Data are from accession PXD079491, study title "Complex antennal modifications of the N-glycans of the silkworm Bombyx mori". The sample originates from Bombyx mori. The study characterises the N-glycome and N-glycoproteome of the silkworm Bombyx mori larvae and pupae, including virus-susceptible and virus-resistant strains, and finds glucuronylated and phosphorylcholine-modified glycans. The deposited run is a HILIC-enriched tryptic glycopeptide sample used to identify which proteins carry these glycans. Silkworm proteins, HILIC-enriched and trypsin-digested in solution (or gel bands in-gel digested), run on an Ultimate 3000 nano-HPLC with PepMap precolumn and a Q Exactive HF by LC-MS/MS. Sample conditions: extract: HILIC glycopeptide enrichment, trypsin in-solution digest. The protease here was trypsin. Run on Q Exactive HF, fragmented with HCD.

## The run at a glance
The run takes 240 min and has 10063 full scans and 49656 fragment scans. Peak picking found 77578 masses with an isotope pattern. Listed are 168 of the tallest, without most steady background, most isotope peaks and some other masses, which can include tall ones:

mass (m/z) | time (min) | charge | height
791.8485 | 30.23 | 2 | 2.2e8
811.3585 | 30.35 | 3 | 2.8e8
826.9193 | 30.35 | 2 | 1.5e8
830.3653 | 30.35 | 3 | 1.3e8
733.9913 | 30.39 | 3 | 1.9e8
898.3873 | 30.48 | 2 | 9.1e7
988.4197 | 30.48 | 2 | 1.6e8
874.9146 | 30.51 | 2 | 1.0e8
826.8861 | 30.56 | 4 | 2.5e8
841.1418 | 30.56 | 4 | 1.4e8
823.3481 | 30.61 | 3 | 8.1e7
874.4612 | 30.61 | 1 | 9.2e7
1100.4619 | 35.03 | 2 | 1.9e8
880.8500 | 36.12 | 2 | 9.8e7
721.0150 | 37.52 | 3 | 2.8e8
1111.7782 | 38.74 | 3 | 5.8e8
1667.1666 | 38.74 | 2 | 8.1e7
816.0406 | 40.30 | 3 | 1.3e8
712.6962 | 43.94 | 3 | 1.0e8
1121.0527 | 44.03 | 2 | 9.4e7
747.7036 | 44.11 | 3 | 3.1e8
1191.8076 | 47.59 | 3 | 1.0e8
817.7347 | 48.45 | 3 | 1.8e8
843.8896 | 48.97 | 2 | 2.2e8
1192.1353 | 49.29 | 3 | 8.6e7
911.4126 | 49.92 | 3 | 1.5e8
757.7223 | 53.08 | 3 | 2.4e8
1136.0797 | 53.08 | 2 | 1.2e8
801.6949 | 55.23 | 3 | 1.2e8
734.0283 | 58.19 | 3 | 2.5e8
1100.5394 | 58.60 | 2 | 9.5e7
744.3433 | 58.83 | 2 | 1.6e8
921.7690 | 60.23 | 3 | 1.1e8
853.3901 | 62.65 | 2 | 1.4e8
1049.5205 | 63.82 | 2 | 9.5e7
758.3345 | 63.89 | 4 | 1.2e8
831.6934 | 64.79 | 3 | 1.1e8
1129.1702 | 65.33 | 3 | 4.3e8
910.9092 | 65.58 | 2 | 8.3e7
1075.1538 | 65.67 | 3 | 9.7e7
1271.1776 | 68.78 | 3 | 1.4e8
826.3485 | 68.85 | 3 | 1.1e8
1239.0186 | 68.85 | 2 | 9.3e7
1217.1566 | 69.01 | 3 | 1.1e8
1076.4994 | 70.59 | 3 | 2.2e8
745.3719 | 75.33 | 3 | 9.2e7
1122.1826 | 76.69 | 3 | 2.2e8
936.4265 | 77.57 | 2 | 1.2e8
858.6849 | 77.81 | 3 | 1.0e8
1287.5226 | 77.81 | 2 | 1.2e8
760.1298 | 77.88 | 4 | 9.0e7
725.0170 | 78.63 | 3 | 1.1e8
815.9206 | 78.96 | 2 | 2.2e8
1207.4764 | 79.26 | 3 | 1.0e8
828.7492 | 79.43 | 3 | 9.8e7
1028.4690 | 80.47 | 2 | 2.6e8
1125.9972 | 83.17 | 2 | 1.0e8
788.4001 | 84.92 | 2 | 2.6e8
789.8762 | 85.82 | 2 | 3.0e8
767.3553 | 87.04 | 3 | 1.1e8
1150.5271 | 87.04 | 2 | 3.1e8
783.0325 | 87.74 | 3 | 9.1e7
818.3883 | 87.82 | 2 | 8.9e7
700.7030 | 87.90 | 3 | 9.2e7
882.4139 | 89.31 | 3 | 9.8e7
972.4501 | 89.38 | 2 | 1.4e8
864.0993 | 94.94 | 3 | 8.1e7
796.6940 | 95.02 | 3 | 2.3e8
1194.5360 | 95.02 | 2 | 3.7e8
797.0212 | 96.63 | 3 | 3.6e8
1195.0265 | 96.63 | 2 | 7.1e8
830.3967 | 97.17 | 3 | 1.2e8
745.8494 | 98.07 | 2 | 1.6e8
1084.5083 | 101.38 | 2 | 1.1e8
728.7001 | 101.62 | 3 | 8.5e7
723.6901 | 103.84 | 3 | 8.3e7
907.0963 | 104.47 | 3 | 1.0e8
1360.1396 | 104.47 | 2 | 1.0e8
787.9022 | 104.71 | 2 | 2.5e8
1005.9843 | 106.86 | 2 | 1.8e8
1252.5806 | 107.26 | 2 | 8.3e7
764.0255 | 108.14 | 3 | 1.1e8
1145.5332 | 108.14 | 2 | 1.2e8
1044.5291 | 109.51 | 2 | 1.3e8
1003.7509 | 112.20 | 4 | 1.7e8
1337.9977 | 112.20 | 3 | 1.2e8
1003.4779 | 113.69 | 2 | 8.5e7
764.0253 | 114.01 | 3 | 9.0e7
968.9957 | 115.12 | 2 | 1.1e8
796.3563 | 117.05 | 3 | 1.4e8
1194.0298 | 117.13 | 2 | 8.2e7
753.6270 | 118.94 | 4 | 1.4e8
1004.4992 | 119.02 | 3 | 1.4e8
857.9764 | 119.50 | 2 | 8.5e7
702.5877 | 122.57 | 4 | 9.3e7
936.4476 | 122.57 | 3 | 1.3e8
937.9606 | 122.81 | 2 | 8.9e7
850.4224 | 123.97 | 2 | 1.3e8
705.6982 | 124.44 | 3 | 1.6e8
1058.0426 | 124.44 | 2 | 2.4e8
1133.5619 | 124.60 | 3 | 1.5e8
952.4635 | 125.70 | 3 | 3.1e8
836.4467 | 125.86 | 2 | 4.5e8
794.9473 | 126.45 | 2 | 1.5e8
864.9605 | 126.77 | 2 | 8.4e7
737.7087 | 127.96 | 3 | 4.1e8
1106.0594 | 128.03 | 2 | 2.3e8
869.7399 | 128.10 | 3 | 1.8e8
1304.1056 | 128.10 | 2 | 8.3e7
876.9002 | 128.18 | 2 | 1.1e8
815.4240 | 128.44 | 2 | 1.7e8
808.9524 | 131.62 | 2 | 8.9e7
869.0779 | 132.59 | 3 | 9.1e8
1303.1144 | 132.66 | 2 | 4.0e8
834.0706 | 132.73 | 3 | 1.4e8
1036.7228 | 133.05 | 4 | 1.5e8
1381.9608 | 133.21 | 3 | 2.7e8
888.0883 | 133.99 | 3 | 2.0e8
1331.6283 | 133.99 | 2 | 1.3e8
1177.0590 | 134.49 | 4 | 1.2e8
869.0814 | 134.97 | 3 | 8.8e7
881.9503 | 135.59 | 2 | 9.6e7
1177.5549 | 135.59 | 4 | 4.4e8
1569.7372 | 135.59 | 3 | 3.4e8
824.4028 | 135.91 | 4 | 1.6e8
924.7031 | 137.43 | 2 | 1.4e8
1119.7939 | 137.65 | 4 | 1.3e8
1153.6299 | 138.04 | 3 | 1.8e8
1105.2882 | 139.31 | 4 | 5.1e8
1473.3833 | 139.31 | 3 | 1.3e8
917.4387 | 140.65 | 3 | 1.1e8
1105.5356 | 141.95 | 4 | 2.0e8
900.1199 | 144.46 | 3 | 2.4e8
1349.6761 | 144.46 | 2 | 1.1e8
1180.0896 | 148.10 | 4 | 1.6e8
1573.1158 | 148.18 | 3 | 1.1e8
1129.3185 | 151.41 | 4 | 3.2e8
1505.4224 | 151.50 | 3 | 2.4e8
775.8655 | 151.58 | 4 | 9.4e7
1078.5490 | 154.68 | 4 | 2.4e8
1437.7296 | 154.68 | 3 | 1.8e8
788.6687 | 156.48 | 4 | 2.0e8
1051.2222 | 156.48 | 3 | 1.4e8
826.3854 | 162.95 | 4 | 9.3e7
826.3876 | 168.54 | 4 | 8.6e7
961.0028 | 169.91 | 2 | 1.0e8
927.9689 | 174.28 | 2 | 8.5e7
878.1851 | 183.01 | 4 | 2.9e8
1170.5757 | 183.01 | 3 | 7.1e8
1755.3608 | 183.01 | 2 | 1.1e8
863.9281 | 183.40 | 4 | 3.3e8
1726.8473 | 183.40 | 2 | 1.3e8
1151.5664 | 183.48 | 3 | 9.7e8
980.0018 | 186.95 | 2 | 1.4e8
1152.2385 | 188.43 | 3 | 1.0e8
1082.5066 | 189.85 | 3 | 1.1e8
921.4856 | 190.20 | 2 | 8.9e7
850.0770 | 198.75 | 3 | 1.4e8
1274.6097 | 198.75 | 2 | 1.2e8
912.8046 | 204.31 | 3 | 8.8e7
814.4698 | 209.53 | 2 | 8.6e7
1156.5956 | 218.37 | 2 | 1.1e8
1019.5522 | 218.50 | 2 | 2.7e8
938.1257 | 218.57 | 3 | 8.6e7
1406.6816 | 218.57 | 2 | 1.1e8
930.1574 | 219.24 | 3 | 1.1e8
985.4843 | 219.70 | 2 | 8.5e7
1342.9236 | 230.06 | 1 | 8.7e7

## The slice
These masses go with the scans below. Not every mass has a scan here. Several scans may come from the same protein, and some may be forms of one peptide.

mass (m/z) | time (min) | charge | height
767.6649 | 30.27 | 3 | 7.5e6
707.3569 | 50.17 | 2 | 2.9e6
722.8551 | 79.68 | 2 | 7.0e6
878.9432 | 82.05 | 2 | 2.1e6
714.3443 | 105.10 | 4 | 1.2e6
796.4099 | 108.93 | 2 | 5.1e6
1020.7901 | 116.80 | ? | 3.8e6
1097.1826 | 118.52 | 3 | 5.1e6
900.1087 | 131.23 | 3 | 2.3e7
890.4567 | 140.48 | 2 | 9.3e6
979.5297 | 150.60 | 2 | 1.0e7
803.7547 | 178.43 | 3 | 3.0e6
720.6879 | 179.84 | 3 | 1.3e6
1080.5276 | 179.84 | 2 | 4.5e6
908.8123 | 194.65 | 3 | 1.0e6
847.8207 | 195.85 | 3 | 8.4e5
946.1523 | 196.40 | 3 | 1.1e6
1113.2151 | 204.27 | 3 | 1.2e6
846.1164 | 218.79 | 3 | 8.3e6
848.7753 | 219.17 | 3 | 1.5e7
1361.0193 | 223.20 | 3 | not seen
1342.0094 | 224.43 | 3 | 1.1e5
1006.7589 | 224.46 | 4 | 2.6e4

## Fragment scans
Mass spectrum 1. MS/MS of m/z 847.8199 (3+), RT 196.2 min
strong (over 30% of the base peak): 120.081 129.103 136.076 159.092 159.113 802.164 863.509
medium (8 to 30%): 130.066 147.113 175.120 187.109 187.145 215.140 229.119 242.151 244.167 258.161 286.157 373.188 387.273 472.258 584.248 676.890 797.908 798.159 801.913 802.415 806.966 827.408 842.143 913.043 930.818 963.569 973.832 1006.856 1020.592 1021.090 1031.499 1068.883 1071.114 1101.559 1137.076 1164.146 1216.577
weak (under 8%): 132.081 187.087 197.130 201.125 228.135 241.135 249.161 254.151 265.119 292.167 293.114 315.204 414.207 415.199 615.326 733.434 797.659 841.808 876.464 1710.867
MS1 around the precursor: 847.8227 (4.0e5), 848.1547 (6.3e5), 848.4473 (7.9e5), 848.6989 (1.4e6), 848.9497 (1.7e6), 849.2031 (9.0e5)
Ion assignments: 175.120 -> y1, 387.273 -> y3, 676.890 -> y12^2, 733.434 -> y13^2, 806.966 -> y14^2, 863.509 -> y15^2, 913.043 -> y16^2, 963.569 -> y17^2, 1020.592 -> y18^2, 1071.114 -> y19^2, 1164.146 -> y21^2, 215.140 -> b2, 197.130 -> b2-H2O, 254.151 -> b3-H2O, 187.145 -> a2, 244.167 -> a3, 841.808 -> parent-H2O^3, 842.143 -> parent-NH3^3, 242.151 -> internal-IGA, 120.081 -> imm F, 1021.090 -> y18^2 13C
Suggested sequence: LTGETNTVIFIGANLLERPDVLR (99%)
Protein: Fatty acid synthase (O01678)
Looks chimeric with: SVWVEYIQLAAEYKPAVNLGQGFPDYHAPK, 4+, precursor 848.45. Ions: 147.113 -> y1, 187.109 -> b2, 315.204 -> y3, 373.188 -> b3, 472.258 -> b4, 615.326 -> y5, 827.408 -> y7, 1031.499 -> y9, 1216.577 -> y11, 1710.867 -> y16

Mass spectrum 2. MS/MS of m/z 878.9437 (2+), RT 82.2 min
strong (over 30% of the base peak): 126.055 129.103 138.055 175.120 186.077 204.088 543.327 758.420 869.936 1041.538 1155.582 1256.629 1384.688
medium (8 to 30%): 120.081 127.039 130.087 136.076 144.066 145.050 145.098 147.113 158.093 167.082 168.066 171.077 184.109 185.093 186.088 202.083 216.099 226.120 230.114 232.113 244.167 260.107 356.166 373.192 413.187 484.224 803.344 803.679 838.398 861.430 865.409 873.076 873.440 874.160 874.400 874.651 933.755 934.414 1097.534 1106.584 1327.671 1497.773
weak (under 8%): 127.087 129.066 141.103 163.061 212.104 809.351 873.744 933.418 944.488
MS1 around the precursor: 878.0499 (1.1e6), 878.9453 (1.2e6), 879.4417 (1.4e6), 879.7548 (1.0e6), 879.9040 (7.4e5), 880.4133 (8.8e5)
Ion assignments: 175.120 -> y1, 543.327 -> y5, 758.420 -> y7, 873.440 -> y8, 944.488 -> y9, 1041.538 -> y10, 1155.582 -> y11, 1256.629 -> y12, 1327.671 -> y13, 1384.688 -> y14, 1497.773 -> y15, 260.107 -> b2, 373.192 -> b3, 158.093 -> y1-NH3, 356.166 -> b3-NH3, 413.187 -> b4-NH3, 484.224 -> b5-NH3, 232.113 -> a2, 869.936 -> parent-H2O^2, 212.104 -> internal-GAT-H2O, 230.114 -> internal-GAT
Suggested sequence: QMLGATNPADSQPGTIR (99%)
Protein: Nucleoside diphosphate kinase (100101186, Q1HPI5)

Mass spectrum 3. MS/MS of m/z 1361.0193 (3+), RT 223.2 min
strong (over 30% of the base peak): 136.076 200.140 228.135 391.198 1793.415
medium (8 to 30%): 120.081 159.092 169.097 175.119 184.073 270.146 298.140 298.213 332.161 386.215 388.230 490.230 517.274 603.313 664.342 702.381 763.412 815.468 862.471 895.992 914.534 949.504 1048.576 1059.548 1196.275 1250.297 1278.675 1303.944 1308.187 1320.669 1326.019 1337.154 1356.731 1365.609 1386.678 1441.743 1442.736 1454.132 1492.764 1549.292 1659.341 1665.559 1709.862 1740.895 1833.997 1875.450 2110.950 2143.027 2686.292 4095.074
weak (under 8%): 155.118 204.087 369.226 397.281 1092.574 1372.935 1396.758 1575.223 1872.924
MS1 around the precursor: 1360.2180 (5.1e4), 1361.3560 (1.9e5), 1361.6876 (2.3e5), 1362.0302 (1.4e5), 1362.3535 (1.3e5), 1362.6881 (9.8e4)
Ion assignments: 175.119 -> y1, 169.097 -> b2, 270.146 -> b3, 490.230 -> b5, 603.313 -> b6, 702.381 -> b7, 815.468 -> b8, 914.534 -> b9, 120.081 -> imm F, 136.076 -> imm Y, 159.092 -> imm W
Suggested sequence: PATGYLVLVWETLGMM[+15.9949]MGELYTEVSVVFENVRFQR (30%); alternatively PATGYLVLVWETLGM[+15.9949]MMGELYTEVSVVFENVRFQR (30%); alternatively PATGYLVLVWETLGMMM[+15.9949]GELYTEVSVVFENVRFQR (30%)
Protein: Fatty acid synthase (O01678)

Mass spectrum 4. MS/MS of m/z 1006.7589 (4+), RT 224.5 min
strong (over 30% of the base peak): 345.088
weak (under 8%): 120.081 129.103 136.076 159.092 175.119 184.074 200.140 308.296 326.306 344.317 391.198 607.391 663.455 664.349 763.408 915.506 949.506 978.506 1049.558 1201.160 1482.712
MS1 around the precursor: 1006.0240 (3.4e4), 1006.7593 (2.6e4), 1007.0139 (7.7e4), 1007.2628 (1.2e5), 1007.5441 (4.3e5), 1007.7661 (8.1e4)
Ion assignments: 175.119 -> y1, 664.349 -> y5, 763.408 -> y6, 949.506 -> y8, 391.198 -> b3, 200.140 -> a2, 120.081 -> imm F, 136.076 -> imm Y, 159.092 -> imm W
Suggested sequence: NLYPATGYLVLVWETLGMMMGELYTEVSVVFENVR (60%); alternatively something else (40%)
Protein: Fatty acid synthase (O01678), if the peptide is right

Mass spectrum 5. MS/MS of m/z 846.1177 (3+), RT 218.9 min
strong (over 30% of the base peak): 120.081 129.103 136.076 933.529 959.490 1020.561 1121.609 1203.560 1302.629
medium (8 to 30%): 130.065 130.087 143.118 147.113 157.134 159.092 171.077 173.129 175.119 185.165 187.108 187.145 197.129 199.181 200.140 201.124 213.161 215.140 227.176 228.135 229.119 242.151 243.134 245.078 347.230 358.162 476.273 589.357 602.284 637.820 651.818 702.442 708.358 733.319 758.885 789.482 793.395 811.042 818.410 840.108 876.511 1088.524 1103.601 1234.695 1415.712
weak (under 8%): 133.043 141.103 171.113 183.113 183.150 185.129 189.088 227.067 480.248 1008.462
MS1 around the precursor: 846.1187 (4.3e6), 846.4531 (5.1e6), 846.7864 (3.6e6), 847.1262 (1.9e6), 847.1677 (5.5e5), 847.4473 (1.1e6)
Ion assignments: 147.113 -> y1, 347.230 -> y3, 476.273 -> y4, 589.357 -> y5, 702.442 -> y6, 876.511 -> y8, 933.529 -> y9, 1020.561 -> y10, 1121.609 -> y11, 1234.695 -> y12, 733.319 -> b6, 959.490 -> b8, 480.248 -> b8^2, 1088.524 -> b9, 1203.560 -> b10, 602.284 -> b10^2, 1302.629 -> b11, 651.818 -> b11^2, 1415.712 -> b12, 708.358 -> b12^2, 758.885 -> b13^2, 129.103 -> y1-H2O, 130.087 -> y1-NH3, 1103.601 -> y11-H2O, 171.077 -> b3-H2O^2, 358.162 -> b6-H2O^2, 793.395 -> b14-H2O^2, 840.108 -> parent-H2O^3, 173.129 -> internal-SI-CO, 183.113 -> internal-SI-H2O, 185.165 -> internal-VI-CO, 187.145 -> internal-IT-CO, 189.088 -> internal-TS, 197.129 -> internal-IT-H2O, 199.181 -> internal-LI-CO, 201.124 -> internal-SI, 213.161 -> internal-VI, 215.140 -> internal-IT, 227.067 -> internal-ED-H2O, 227.176 -> internal-LI, 243.134 -> internal-IE, 245.078 -> internal-ED, 133.043 -> imm C(cam)
Suggested sequence: KDDTC[+57.0215]LIIEDVITSGSSILETVK (99%)
Protein: Uridine 5'-monophosphate synthase (692850, Q2F642)

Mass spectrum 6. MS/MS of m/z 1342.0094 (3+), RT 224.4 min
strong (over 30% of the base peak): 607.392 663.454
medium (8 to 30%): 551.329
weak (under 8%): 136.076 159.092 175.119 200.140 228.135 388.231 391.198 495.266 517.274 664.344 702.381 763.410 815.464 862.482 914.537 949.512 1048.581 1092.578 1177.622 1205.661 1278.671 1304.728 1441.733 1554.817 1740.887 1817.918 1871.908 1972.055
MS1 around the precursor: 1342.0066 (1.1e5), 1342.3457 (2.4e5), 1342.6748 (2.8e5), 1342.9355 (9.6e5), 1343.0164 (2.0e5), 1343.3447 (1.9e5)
Ion assignments: 175.119 -> y1, 388.231 -> y3, 517.274 -> y4, 664.344 -> y5, 763.410 -> y6, 862.482 -> y7, 949.512 -> y8, 1048.581 -> y9, 1177.622 -> y10, 1278.671 -> y11, 1441.733 -> y12, 1554.817 -> y13, 1740.887 -> y15, 228.135 -> b2, 391.198 -> b3, 1092.578 -> b10, 1205.661 -> b11, 1304.728 -> b12, 200.140 -> a2, 136.076 -> imm Y, 159.092 -> imm W
Suggested sequence: NLYPATGYLVLVWETLGMMMGELYTEVSVVFENVR (99%)
Protein: Fatty acid synthase (O01678)

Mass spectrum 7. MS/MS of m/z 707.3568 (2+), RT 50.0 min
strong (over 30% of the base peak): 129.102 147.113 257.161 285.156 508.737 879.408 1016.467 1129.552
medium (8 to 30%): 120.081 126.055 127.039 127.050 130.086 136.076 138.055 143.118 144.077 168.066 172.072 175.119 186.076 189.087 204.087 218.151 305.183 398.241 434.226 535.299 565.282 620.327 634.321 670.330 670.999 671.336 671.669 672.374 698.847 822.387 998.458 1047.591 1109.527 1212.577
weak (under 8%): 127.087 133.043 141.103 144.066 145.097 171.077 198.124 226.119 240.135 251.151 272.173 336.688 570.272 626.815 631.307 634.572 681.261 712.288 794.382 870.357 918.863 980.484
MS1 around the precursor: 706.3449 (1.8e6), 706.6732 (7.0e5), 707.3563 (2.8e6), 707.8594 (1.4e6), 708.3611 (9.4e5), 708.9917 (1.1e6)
Ion assignments: 147.113 -> y1, 218.151 -> y2, 305.183 -> y3, 434.226 -> y4, 620.327 -> y6, 822.387 -> y8, 879.408 -> y9, 1016.467 -> y10, 508.737 -> y10^2, 1129.552 -> y11, 565.282 -> y11^2, 172.072 -> b1, 285.156 -> b2, 398.241 -> b3, 535.299 -> b4, 794.382 -> b7, 980.484 -> b9, 1109.527 -> b10, 129.102 -> y1-H2O, 130.086 -> y1-NH3, 998.458 -> y10-H2O, 144.077 -> a1, 257.161 -> a2, 698.847 -> parent-NH3^2, 251.151 -> internal-IH
Suggested sequence: [+57.0215]-NIIHGSDSVESAK (90%)
Protein: Nucleoside diphosphate kinase (100101186, Q1HPI5)

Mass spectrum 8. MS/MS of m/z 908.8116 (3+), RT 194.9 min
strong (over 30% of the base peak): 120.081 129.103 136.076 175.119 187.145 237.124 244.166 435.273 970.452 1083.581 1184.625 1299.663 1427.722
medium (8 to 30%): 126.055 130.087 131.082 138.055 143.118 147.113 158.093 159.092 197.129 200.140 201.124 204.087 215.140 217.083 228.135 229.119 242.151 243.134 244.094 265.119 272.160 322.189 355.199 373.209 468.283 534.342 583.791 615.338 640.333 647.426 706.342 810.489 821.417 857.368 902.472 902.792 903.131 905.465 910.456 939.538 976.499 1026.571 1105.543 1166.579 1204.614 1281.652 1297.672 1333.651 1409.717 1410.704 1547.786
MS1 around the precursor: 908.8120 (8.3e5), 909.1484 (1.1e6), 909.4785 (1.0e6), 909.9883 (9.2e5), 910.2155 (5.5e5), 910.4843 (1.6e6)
Ion assignments: 175.119 -> y1, 322.189 -> y2, 435.273 -> y3, 534.342 -> y4, 647.426 -> y5, 810.489 -> y6, 939.538 -> y7, 1026.571 -> y8, 1083.581 -> y9, 1184.625 -> y10, 1299.663 -> y11, 1427.722 -> y12, 265.119 -> b2, 857.368 -> b7, 970.452 -> b8, 1297.672 -> b11, 158.093 -> y1-NH3, 1281.652 -> y11-H2O, 1409.717 -> y12-H2O, 1410.704 -> y12-NH3, 1166.579 -> b10-H2O, 583.791 -> b10-H2O^2, 640.333 -> b11-H2O^2, 237.124 -> a2, 902.792 -> parent-H2O^3, 903.131 -> parent-NH3^3, 187.145 -> internal-IT-CO, 197.129 -> internal-IT-H2O, 201.124 -> internal-DI-CO, 215.140 -> internal-IT, 217.083 -> internal-DT, 229.119 -> internal-DI, 242.151 -> internal-IQ, 244.094 -> internal-QD, 120.081 -> imm F, 136.076 -> imm Y
Suggested sequence: TYADKYDIITIQDTGSEYLVLFR (99%)
Protein: Fatty acid synthase (O01678)

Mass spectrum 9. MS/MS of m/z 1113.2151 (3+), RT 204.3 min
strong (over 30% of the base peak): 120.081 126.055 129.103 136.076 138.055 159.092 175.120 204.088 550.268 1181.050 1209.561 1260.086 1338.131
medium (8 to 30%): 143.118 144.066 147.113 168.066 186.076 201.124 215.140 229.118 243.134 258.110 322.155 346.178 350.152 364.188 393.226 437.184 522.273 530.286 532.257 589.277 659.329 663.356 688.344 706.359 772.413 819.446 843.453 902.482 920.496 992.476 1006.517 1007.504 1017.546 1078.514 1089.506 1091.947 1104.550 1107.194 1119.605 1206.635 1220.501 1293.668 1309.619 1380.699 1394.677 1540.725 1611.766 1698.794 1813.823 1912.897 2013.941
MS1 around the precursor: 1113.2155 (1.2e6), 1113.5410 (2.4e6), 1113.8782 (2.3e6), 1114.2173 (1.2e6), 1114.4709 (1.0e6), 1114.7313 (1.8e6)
Ion assignments: 175.120 -> y1, 393.226 -> y3, 530.286 -> y4, 659.329 -> y5, 772.413 -> y6, 843.453 -> y7, 1006.517 -> y8, 1119.605 -> y9, 1206.635 -> y10, 1293.668 -> y11, 1380.699 -> y12, 1540.725 -> y13, 1611.766 -> y14, 1698.794 -> y15, 1813.823 -> y16, 1912.897 -> y17, 2013.941 -> y18, 1181.050 -> y21^2, 1209.561 -> y22^2, 1260.086 -> y23^2, 1309.619 -> y24^2, 1338.131 -> y25^2, 1394.677 -> y26^2, 201.124 -> b2, 364.188 -> b3, 550.268 -> b4, 663.356 -> b5, 819.446 -> b7, 920.496 -> b8, 346.178 -> b3-H2O, 532.257 -> b4-H2O, 902.482 -> b8-H2O, 522.273 -> a4, 1107.194 -> parent-H2O^3, 215.140 -> internal-LE-CO, 243.134 -> internal-LE, 322.155 -> internal-YW-CO, 350.152 -> internal-YW, 437.184 -> internal-SYW, 120.081 -> imm F, 136.076 -> imm Y, 159.092 -> imm W
Suggested sequence: ISYWLGVTGPSYTVDSAC[+57.0215]SSSLYALEHAFR (99%)
Protein: Fatty acid synthase (O01678)

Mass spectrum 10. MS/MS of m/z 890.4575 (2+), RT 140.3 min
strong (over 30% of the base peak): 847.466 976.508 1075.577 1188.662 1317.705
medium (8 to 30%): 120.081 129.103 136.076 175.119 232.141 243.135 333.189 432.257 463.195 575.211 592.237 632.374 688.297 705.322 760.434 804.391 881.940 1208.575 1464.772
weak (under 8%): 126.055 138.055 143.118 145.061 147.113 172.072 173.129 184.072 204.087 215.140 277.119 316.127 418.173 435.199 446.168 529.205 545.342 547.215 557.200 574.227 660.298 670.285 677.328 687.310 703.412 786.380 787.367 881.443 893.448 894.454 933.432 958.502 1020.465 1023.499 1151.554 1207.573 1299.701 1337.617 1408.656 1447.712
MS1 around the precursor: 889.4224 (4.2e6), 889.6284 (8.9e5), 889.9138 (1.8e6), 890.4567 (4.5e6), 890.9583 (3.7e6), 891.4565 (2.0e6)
Ion assignments: 175.119 -> y1, 232.141 -> y2, 333.189 -> y3, 432.257 -> y4, 545.342 -> y5, 632.374 -> y6, 703.412 -> y7, 760.434 -> y8, 847.466 -> y9, 976.508 -> y10, 1075.577 -> y11, 1188.662 -> y12, 1317.705 -> y13, 1464.772 -> y14, 145.061 -> b2, 316.127 -> b4, 463.195 -> b5, 592.237 -> b6, 705.322 -> b7, 804.391 -> b8, 933.432 -> b9, 1020.465 -> b10, 1447.712 -> b15, 958.502 -> y10-H2O, 1299.701 -> y13-H2O, 184.072 -> b3-H2O, 446.168 -> b5-NH3, 574.227 -> b6-H2O, 575.211 -> b6-NH3, 687.310 -> b7-H2O, 688.297 -> b7-NH3, 786.380 -> b8-H2O, 787.367 -> b8-NH3, 435.199 -> a5, 677.328 -> a7, 881.443 -> parent-H2O^2, 881.940 -> parent-NH3^2, 172.072 -> internal-GN, 215.140 -> internal-EI-CO, 243.135 -> internal-EI, 277.119 -> internal-FE, 120.081 -> imm F
Suggested sequence: GSGNFEIVESGASIVTGR (99%)
Protein: Fatty acid synthase (O01678)

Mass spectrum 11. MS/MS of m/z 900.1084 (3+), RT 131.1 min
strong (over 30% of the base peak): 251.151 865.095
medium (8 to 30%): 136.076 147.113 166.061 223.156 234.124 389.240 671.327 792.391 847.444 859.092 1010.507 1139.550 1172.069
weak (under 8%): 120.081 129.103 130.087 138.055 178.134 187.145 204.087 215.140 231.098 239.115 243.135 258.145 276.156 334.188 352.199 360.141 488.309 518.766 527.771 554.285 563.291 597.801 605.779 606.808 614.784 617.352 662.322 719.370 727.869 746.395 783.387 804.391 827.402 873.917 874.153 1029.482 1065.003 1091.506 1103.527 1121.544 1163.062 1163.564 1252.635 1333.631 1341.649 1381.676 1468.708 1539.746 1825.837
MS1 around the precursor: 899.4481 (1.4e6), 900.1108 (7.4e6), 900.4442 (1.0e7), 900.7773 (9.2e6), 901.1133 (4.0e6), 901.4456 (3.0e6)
Ion assignments: 147.113 -> y1, 1252.635 -> y11, 662.322 -> y12^2, 792.391 -> y14^2, 1172.069 -> y21^2, 243.135 -> b2, 1010.507 -> b18^2, 129.103 -> y1-H2O, 130.087 -> y1-NH3, 783.387 -> y14-H2O^2, 1163.062 -> y21-H2O^2, 1163.564 -> y21-NH3^2, 215.140 -> a2, 120.081 -> imm F, 136.076 -> imm Y
Suggested sequence: IEIPEDTPYGIFARSC[+57.0215]VAMAKDSK (70%); alternatively something else (30%)
Protein: Cuticlin-1 (A0A8R1WID7), if the peptide is right

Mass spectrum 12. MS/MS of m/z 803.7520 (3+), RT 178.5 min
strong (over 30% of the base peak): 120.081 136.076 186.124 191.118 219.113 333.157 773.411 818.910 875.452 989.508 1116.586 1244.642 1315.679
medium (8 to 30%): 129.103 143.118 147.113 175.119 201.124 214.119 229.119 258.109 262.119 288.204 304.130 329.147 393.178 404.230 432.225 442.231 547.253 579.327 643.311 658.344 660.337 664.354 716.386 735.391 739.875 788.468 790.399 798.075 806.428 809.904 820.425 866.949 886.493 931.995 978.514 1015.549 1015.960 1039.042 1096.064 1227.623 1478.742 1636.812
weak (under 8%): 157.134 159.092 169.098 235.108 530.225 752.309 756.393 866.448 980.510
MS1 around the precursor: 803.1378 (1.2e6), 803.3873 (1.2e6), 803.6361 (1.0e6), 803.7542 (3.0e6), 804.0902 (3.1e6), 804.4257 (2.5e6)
Ion assignments: 175.119 -> y1, 579.327 -> y5, 716.386 -> y6, 886.493 -> y8, 1116.586 -> y10, 1244.642 -> y11, 1315.679 -> y12, 658.344 -> y12^2, 1478.742 -> y13, 739.875 -> y13^2, 790.399 -> y14^2, 818.910 -> y15^2, 875.452 -> y16^2, 931.995 -> y17^2, 989.508 -> y18^2, 1039.042 -> y19^2, 1096.064 -> y20^2, 219.113 -> b2, 333.157 -> b3, 432.225 -> b4, 547.253 -> b5, 660.337 -> b6, 1636.812 -> b15, 404.230 -> y3-NH3, 1227.623 -> y11-NH3, 809.904 -> y15-H2O^2, 866.448 -> y16-H2O^2, 980.510 -> y18-H2O^2, 530.225 -> b5-NH3, 643.311 -> b6-NH3, 756.393 -> b7-NH3, 191.118 -> a2, 798.075 -> parent-NH3^3, 186.124 -> internal-NV-CO, 201.124 -> internal-DI-CO, 214.119 -> internal-NV, 229.119 -> internal-DI, 235.108 -> internal-YA, 262.119 -> internal-FN, 329.147 -> internal-NVD, 393.178 -> internal-GTYA, 442.231 -> internal-NVDI, 120.081 -> imm F, 136.076 -> imm Y, 866.949 -> y16-H2O^2 13C
Suggested sequence: AFNVDIIGTYAQTELGHGTFVR (99%)
Protein: Acyl-coenzyme A oxidase (101744675, A0A8R2AUI4)

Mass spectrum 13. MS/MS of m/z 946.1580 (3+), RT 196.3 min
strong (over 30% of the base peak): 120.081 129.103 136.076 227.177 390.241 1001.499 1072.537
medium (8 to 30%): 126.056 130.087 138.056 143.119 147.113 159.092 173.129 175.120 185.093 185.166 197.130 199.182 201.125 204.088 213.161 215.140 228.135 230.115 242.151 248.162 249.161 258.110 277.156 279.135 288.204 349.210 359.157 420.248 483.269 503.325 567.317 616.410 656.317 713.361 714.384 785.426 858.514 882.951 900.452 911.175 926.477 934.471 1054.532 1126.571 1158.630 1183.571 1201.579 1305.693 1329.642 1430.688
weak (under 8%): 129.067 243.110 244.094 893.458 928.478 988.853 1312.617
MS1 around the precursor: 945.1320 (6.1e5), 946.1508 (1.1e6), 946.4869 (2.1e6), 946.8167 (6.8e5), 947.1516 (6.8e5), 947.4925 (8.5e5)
Ion assignments: 147.113 -> y1, 248.162 -> y2, 349.210 -> y3, 420.248 -> y4, 567.317 -> y5, 714.384 -> y6, 785.426 -> y7, 900.452 -> y8, 1001.499 -> y9, 1072.537 -> y10, 1201.579 -> y11, 1329.642 -> y12, 1430.688 -> y13, 227.177 -> b2, 390.241 -> b3, 503.325 -> b4, 616.410 -> b5, 858.514 -> b7, 1158.630 -> b10, 1305.693 -> b11, 129.103 -> y1-H2O, 130.087 -> y1-NH3, 1054.532 -> y10-H2O, 1183.571 -> y11-H2O, 1312.617 -> y12-NH3, 656.317 -> y12-H2O^2, 199.182 -> a2, 228.135 -> internal-LN, 230.115 -> internal-TQ, 243.110 -> internal-NQ, 244.094 -> internal-EN, 249.161 -> internal-LY-CO, 258.110 -> internal-QE, 277.156 -> internal-LY, 359.157 -> internal-TQE, 120.081 -> imm F, 136.076 -> imm Y
Suggested sequence: ILYLLNQGENFTTQEATDAFFATTK (99%)
Protein: Coatomer subunit gamma (A0A8R2ATF8)

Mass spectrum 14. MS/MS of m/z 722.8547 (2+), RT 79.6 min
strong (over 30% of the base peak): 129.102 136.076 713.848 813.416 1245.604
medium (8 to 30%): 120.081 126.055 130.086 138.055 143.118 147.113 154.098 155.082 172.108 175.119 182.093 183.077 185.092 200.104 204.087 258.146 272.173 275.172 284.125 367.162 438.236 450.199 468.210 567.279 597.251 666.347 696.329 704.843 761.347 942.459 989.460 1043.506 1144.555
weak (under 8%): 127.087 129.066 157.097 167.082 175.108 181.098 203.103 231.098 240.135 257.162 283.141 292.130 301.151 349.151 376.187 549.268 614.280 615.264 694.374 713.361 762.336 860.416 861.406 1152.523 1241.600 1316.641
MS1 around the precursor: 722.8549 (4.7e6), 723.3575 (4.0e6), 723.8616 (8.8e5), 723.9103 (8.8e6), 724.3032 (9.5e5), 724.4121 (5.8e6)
Ion assignments: 147.113 -> y1, 275.172 -> y2, 438.236 -> y3, 567.279 -> y4, 666.347 -> y5, 813.416 -> y6, 942.459 -> y7, 1043.506 -> y8, 1144.555 -> y9, 1245.604 -> y10, 1316.641 -> y11, 200.104 -> b2, 301.151 -> b3, 129.102 -> y1-H2O, 130.086 -> y1-NH3, 257.162 -> y2-H2O, 258.146 -> y2-NH3, 549.268 -> y4-H2O, 182.093 -> b2-H2O, 183.077 -> b2-NH3, 283.141 -> b3-H2O, 284.125 -> b3-NH3, 614.280 -> b6-H2O, 615.264 -> b6-NH3, 761.347 -> b7-H2O, 762.336 -> b7-NH3, 860.416 -> b8-H2O, 861.406 -> b8-NH3, 989.460 -> b9-H2O, 1152.523 -> b10-H2O, 172.108 -> a2, 713.848 -> parent-H2O^2, 175.108 -> internal-TT-CO, 185.092 -> internal-TT-H2O, 203.103 -> internal-TT, 231.098 -> internal-TE, 292.130 -> internal-YQ, 376.187 -> internal-EFV, 120.081 -> imm F, 136.076 -> imm Y
Suggested sequence: QATTTEFVEYQK (99%)
Protein: Serine hydroxymethyltransferase (692975, Q2F5L3)

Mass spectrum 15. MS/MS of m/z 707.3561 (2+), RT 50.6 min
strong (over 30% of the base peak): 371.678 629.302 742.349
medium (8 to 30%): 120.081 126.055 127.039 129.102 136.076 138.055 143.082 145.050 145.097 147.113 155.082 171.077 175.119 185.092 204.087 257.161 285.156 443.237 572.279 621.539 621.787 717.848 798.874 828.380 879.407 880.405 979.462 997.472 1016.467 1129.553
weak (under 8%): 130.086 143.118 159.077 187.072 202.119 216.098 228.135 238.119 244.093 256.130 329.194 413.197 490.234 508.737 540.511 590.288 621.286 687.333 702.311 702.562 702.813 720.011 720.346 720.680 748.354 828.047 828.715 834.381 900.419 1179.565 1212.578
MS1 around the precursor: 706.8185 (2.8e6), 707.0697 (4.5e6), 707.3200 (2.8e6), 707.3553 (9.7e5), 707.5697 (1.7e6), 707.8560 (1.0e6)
Ion assignments: 147.113 -> y1, 879.407 -> y9, 1016.467 -> y10, 508.737 -> y10^2, 1129.553 -> y11, 285.156 -> b2, 129.102 -> y1-H2O, 130.086 -> y1-NH3, 257.161 -> a2, 880.405 -> y9 13C
Suggested sequence: [+57.0215]-NIIHGSDSVESAK (30%); alternatively something else (70%)
Protein: Nucleoside diphosphate kinase (100101186, Q1HPI5), if the peptide is right

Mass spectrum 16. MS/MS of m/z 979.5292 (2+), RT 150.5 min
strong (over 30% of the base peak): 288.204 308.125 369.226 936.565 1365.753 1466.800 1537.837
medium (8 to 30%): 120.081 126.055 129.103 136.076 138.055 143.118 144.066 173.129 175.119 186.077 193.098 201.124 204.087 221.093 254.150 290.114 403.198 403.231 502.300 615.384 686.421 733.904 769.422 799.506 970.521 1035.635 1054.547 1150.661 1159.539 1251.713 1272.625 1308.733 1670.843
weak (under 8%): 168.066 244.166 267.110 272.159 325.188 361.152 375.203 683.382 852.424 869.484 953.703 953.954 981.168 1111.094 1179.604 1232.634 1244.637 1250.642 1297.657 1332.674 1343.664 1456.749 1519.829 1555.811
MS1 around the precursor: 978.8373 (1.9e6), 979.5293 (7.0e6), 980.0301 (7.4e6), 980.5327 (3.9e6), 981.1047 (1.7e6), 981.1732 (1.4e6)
Ion assignments: 175.119 -> y1, 288.204 -> y2, 403.231 -> y3, 502.300 -> y4, 615.384 -> y5, 686.421 -> y6, 799.506 -> y7, 936.565 -> y8, 1035.635 -> y9, 1150.661 -> y10, 1251.713 -> y11, 1308.733 -> y12, 1365.753 -> y13, 683.382 -> y13^2, 1466.800 -> y14, 733.904 -> y14^2, 1537.837 -> y15, 769.422 -> y15^2, 869.484 -> y17^2, 221.093 -> b2, 308.125 -> b3, 1159.539 -> b12, 1272.625 -> b13, 1343.664 -> b14, 1456.749 -> b15, 1555.811 -> b16, 1670.843 -> b17, 1519.829 -> y15-H2O, 290.114 -> b3-H2O, 403.198 -> b4-H2O, 193.098 -> a2, 1244.637 -> a13, 970.521 -> parent-H2O^2, 173.129 -> internal-SI-CO, 201.124 -> internal-SI, 254.150 -> internal-SIA-H2O, 272.159 -> internal-SIA, 136.076 -> imm Y
Suggested sequence: GYSIATGGTDVHLALVDLR (99%)
Protein: Serine hydroxymethyltransferase (692975, Q2F5L3)

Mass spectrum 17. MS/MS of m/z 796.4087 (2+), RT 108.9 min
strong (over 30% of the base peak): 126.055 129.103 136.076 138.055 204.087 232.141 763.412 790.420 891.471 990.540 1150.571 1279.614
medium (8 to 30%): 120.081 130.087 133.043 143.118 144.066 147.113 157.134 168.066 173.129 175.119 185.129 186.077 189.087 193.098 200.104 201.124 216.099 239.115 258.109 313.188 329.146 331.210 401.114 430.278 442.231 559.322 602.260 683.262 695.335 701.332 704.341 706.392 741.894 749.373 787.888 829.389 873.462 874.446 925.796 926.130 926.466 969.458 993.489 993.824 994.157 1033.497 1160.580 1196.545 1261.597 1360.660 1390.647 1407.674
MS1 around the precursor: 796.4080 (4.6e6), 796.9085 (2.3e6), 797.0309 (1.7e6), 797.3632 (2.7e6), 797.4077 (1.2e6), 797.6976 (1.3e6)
Ion assignments: 175.119 -> y1, 232.141 -> y2, 331.210 -> y3, 430.278 -> y4, 559.322 -> y5, 706.392 -> y6, 763.412 -> y7, 891.471 -> y8, 990.540 -> y9, 1150.571 -> y10, 1279.614 -> y11, 1407.674 -> y12, 704.341 -> y12^2, 185.129 -> b2, 313.188 -> b3, 442.231 -> b4, 602.260 -> b5, 701.332 -> b6, 829.389 -> b7, 1261.597 -> b11, 1360.660 -> b12, 873.462 -> y8-H2O, 874.446 -> y8-NH3, 1390.647 -> y12-NH3, 695.335 -> y12-H2O^2, 157.134 -> a2, 787.888 -> parent-NH3^2, 200.104 -> internal-AQ, 258.109 -> internal-QE, 329.146 -> internal-AQE, 120.081 -> imm F, 133.043 -> imm C(cam)
Suggested sequence: LAQEC[+57.0215]VQGFEVVGR (99%)
Protein: Fatty acid synthase (O01678)

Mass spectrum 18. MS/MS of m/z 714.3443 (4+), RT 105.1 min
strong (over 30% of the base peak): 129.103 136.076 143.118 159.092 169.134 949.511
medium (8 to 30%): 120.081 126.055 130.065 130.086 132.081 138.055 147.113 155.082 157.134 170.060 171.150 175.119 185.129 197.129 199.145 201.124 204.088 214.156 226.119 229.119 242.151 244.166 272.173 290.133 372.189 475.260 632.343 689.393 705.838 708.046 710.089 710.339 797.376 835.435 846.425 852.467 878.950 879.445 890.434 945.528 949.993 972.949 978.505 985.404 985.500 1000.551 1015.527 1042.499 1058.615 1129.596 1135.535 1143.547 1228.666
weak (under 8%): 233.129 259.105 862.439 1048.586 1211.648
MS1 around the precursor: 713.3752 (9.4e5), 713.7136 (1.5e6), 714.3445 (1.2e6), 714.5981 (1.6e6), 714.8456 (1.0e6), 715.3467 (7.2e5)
Ion assignments: 147.113 -> y1, 244.166 -> y2, 689.393 -> y6, 852.467 -> y7, 949.511 -> y8, 475.260 -> y8^2, 1048.586 -> y9, 1211.648 -> y10, 835.435 -> y15^2, 878.950 -> y16^2, 846.425 -> y23^3, 129.103 -> y1-H2O, 130.086 -> y1-NH3, 290.133 -> a2, 710.089 -> parent-NH3^4, 372.189 -> internal-NLSG, 136.076 -> imm Y, 159.092 -> imm W, 710.339 -> parent-NH3^4 13C, 879.445 -> y16^2 13C
Suggested sequence: WMADHTENLSGTTAQYVPYSTTRPK (90%)
Protein: NADH dehydrogenase [ubiquinone] 1 alpha subcomplex subunit 12 (101739119, A0A8R2AHP5)

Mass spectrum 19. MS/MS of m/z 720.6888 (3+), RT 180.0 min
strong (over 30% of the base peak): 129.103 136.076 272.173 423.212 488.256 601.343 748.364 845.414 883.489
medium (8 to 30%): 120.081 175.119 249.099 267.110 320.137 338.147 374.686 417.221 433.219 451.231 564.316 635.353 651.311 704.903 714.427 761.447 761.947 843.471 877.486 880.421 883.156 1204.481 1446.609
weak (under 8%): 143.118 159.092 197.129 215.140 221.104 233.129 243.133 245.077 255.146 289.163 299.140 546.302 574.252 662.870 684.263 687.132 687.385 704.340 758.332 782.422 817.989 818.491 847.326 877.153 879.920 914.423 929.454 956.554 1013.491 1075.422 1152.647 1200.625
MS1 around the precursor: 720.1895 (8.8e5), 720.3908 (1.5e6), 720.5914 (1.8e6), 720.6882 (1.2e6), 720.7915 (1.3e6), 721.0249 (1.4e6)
Ion assignments: 175.119 -> y1, 289.163 -> y2, 417.221 -> y3, 488.256 -> y4, 601.343 -> y5, 714.427 -> y6, 843.471 -> y7, 956.554 -> y8, 1200.625 -> y10, 684.263 -> b6, 847.326 -> b7, 1204.481 -> b10, 1446.609 -> b12, 299.140 -> a2, 136.076 -> imm Y
Suggested sequence: YYGGNEYIDEIEILAQNR (99%)
Protein: Serine hydroxymethyltransferase (692975, Q2F5L3)

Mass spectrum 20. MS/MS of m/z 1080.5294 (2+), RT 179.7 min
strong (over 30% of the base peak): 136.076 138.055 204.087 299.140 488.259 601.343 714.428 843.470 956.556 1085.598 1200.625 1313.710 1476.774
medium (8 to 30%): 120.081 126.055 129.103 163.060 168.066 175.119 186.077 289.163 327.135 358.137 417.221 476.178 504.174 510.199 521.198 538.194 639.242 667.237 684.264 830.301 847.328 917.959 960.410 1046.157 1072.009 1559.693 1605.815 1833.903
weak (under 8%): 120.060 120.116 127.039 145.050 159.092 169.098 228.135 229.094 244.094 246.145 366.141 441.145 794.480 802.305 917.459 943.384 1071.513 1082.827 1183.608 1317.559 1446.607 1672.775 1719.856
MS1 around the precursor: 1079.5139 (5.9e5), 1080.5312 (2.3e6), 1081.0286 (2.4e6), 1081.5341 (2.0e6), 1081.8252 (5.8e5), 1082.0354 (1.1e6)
The same neutral mass as scan 19, at another charge and at about the same time. The peaks in common include scan 19's y2, y3, y4, y5, y6, y7, y8 and y10.
Ion assignments: 175.119 -> y1, 289.163 -> y2, 417.221 -> y3, 488.259 -> y4, 601.343 -> y5, 714.428 -> y6, 843.470 -> y7, 956.556 -> y8, 1085.598 -> y9, 1200.625 -> y10, 1313.710 -> y11, 1476.774 -> y12, 1605.815 -> y13, 1719.856 -> y14, 1833.903 -> y16, 917.459 -> y16^2, 327.135 -> b2, 684.264 -> b6, 847.328 -> b7, 960.410 -> b8, 1317.559 -> b11, 1446.607 -> b12, 1559.693 -> b13, 1672.775 -> b14, 1183.608 -> y10-NH3, 538.194 -> b5-NH3, 667.237 -> b6-NH3, 830.301 -> b7-NH3, 943.384 -> b8-NH3, 299.140 -> a2, 1071.513 -> parent-H2O^2, 1072.009 -> parent-NH3^2, 229.094 -> internal-GGN, 244.094 -> internal-NE, 358.137 -> internal-GGNE, 136.076 -> imm Y, 917.959 -> y16^2 13C
Suggested sequence: YYGGNEYIDEIEILAQNR (99%)
Protein: Serine hydroxymethyltransferase (692975, Q2F5L3)

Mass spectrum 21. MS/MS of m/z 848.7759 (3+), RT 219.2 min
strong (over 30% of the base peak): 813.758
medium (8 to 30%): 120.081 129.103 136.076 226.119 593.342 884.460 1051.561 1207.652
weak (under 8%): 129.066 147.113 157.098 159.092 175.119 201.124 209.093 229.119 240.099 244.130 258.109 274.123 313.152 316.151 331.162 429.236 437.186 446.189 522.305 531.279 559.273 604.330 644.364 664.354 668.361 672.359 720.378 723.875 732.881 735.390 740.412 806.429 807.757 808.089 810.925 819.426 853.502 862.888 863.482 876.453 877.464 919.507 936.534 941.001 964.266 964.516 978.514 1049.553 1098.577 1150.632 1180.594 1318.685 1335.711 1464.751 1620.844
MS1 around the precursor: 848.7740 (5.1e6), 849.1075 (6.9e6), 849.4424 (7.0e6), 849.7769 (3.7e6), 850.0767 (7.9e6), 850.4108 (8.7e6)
Ion assignments: none
Suggested sequence: none found

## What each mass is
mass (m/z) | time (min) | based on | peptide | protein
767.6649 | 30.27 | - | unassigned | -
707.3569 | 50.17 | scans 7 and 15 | [+57.0215]-NIIHGSDSVESAK | Nucleoside diphosphate kinase (Q1HPI5)
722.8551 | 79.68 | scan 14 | QATTTEFVEYQK | Serine hydroxymethyltransferase (Q2F5L3)
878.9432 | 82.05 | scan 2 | QMLGATNPADSQPGTIR | Nucleoside diphosphate kinase (Q1HPI5)
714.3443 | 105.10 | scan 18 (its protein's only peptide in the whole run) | WMADHTENLSGTTAQYVPYSTTRPK | NADH dehydrogenase [ubiquinone] 1 alpha subcomplex subunit 12 (A0A8R2AHP5) (rests on one peptide)
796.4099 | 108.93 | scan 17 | LAQEC[+57.0215]VQGFEVVGR | Fatty acid synthase (O01678)
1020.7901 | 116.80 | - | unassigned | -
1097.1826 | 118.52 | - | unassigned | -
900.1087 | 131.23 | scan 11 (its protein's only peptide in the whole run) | IEIPEDTPYGIFARSC[+57.0215]VAMAKDSK (uncertain) | Cuticlin-1 (A0A8R1WID7), if the peptide is right (rests on one peptide)
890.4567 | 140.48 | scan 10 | GSGNFEIVESGASIVTGR | Fatty acid synthase (O01678)
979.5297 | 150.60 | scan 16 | GYSIATGGTDVHLALVDLR | Serine hydroxymethyltransferase (Q2F5L3)
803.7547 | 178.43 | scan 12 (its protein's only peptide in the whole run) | AFNVDIIGTYAQTELGHGTFVR | Acyl-coenzyme A oxidase (A0A8R2AUI4) (rests on one peptide)
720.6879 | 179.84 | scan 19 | YYGGNEYIDEIEILAQNR | Serine hydroxymethyltransferase (Q2F5L3)
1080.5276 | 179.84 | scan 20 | YYGGNEYIDEIEILAQNR | Serine hydroxymethyltransferase (Q2F5L3)
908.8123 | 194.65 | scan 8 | TYADKYDIITIQDTGSEYLVLFR | Fatty acid synthase (O01678)
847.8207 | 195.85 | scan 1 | LTGETNTVIFIGANLLERPDVLR | Fatty acid synthase (O01678)
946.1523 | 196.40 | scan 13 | ILYLLNQGENFTTQEATDAFFATTK | Coatomer subunit gamma (A0A8R2ATF8)
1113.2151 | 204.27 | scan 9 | ISYWLGVTGPSYTVDSAC[+57.0215]SSSLYALEHAFR | Fatty acid synthase (O01678)
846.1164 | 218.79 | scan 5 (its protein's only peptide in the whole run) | KDDTC[+57.0215]LIIEDVITSGSSILETVK | Uridine 5'-monophosphate synthase (Q2F642) (rests on one peptide)
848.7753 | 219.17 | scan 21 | unassigned | -
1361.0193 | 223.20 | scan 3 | PATGYLVLVWETLGMM[+15.9949]MGELYTEVSVVFENVRFQR (site uncertain) | Fatty acid synthase (O01678)
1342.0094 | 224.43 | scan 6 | NLYPATGYLVLVWETLGMMMGELYTEVSVVFENVR | Fatty acid synthase (O01678)
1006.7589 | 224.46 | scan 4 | NLYPATGYLVLVWETLGMMMGELYTEVSVVFENVR (uncertain) | Fatty acid synthase (O01678), if the peptide is right

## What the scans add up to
- Scans 1, 3, 6, 8, 9, 10 and 17: 7 peptides of Fatty acid synthase (O01678). These scans cover residues 166-195, 909-946, 965-982, 1233-1255, 1279-1301 and 1485-1498 of its 2422 residues. Scan 4 may belong here too.
- Scans 2 and 7: 2 peptides of Nucleoside diphosphate kinase (100101186, Q1HPI5). These scans cover residues 91-107 and 117-129 of its 154 residues. Scan 15 may belong here too.
- Scans 14, 16, 19 and 20: 3 peptides of Serine hydroxymethyltransferase (692975, Q2F5L3). These scans cover residues 66-83, 301-312 and 329-347 of its 465 residues.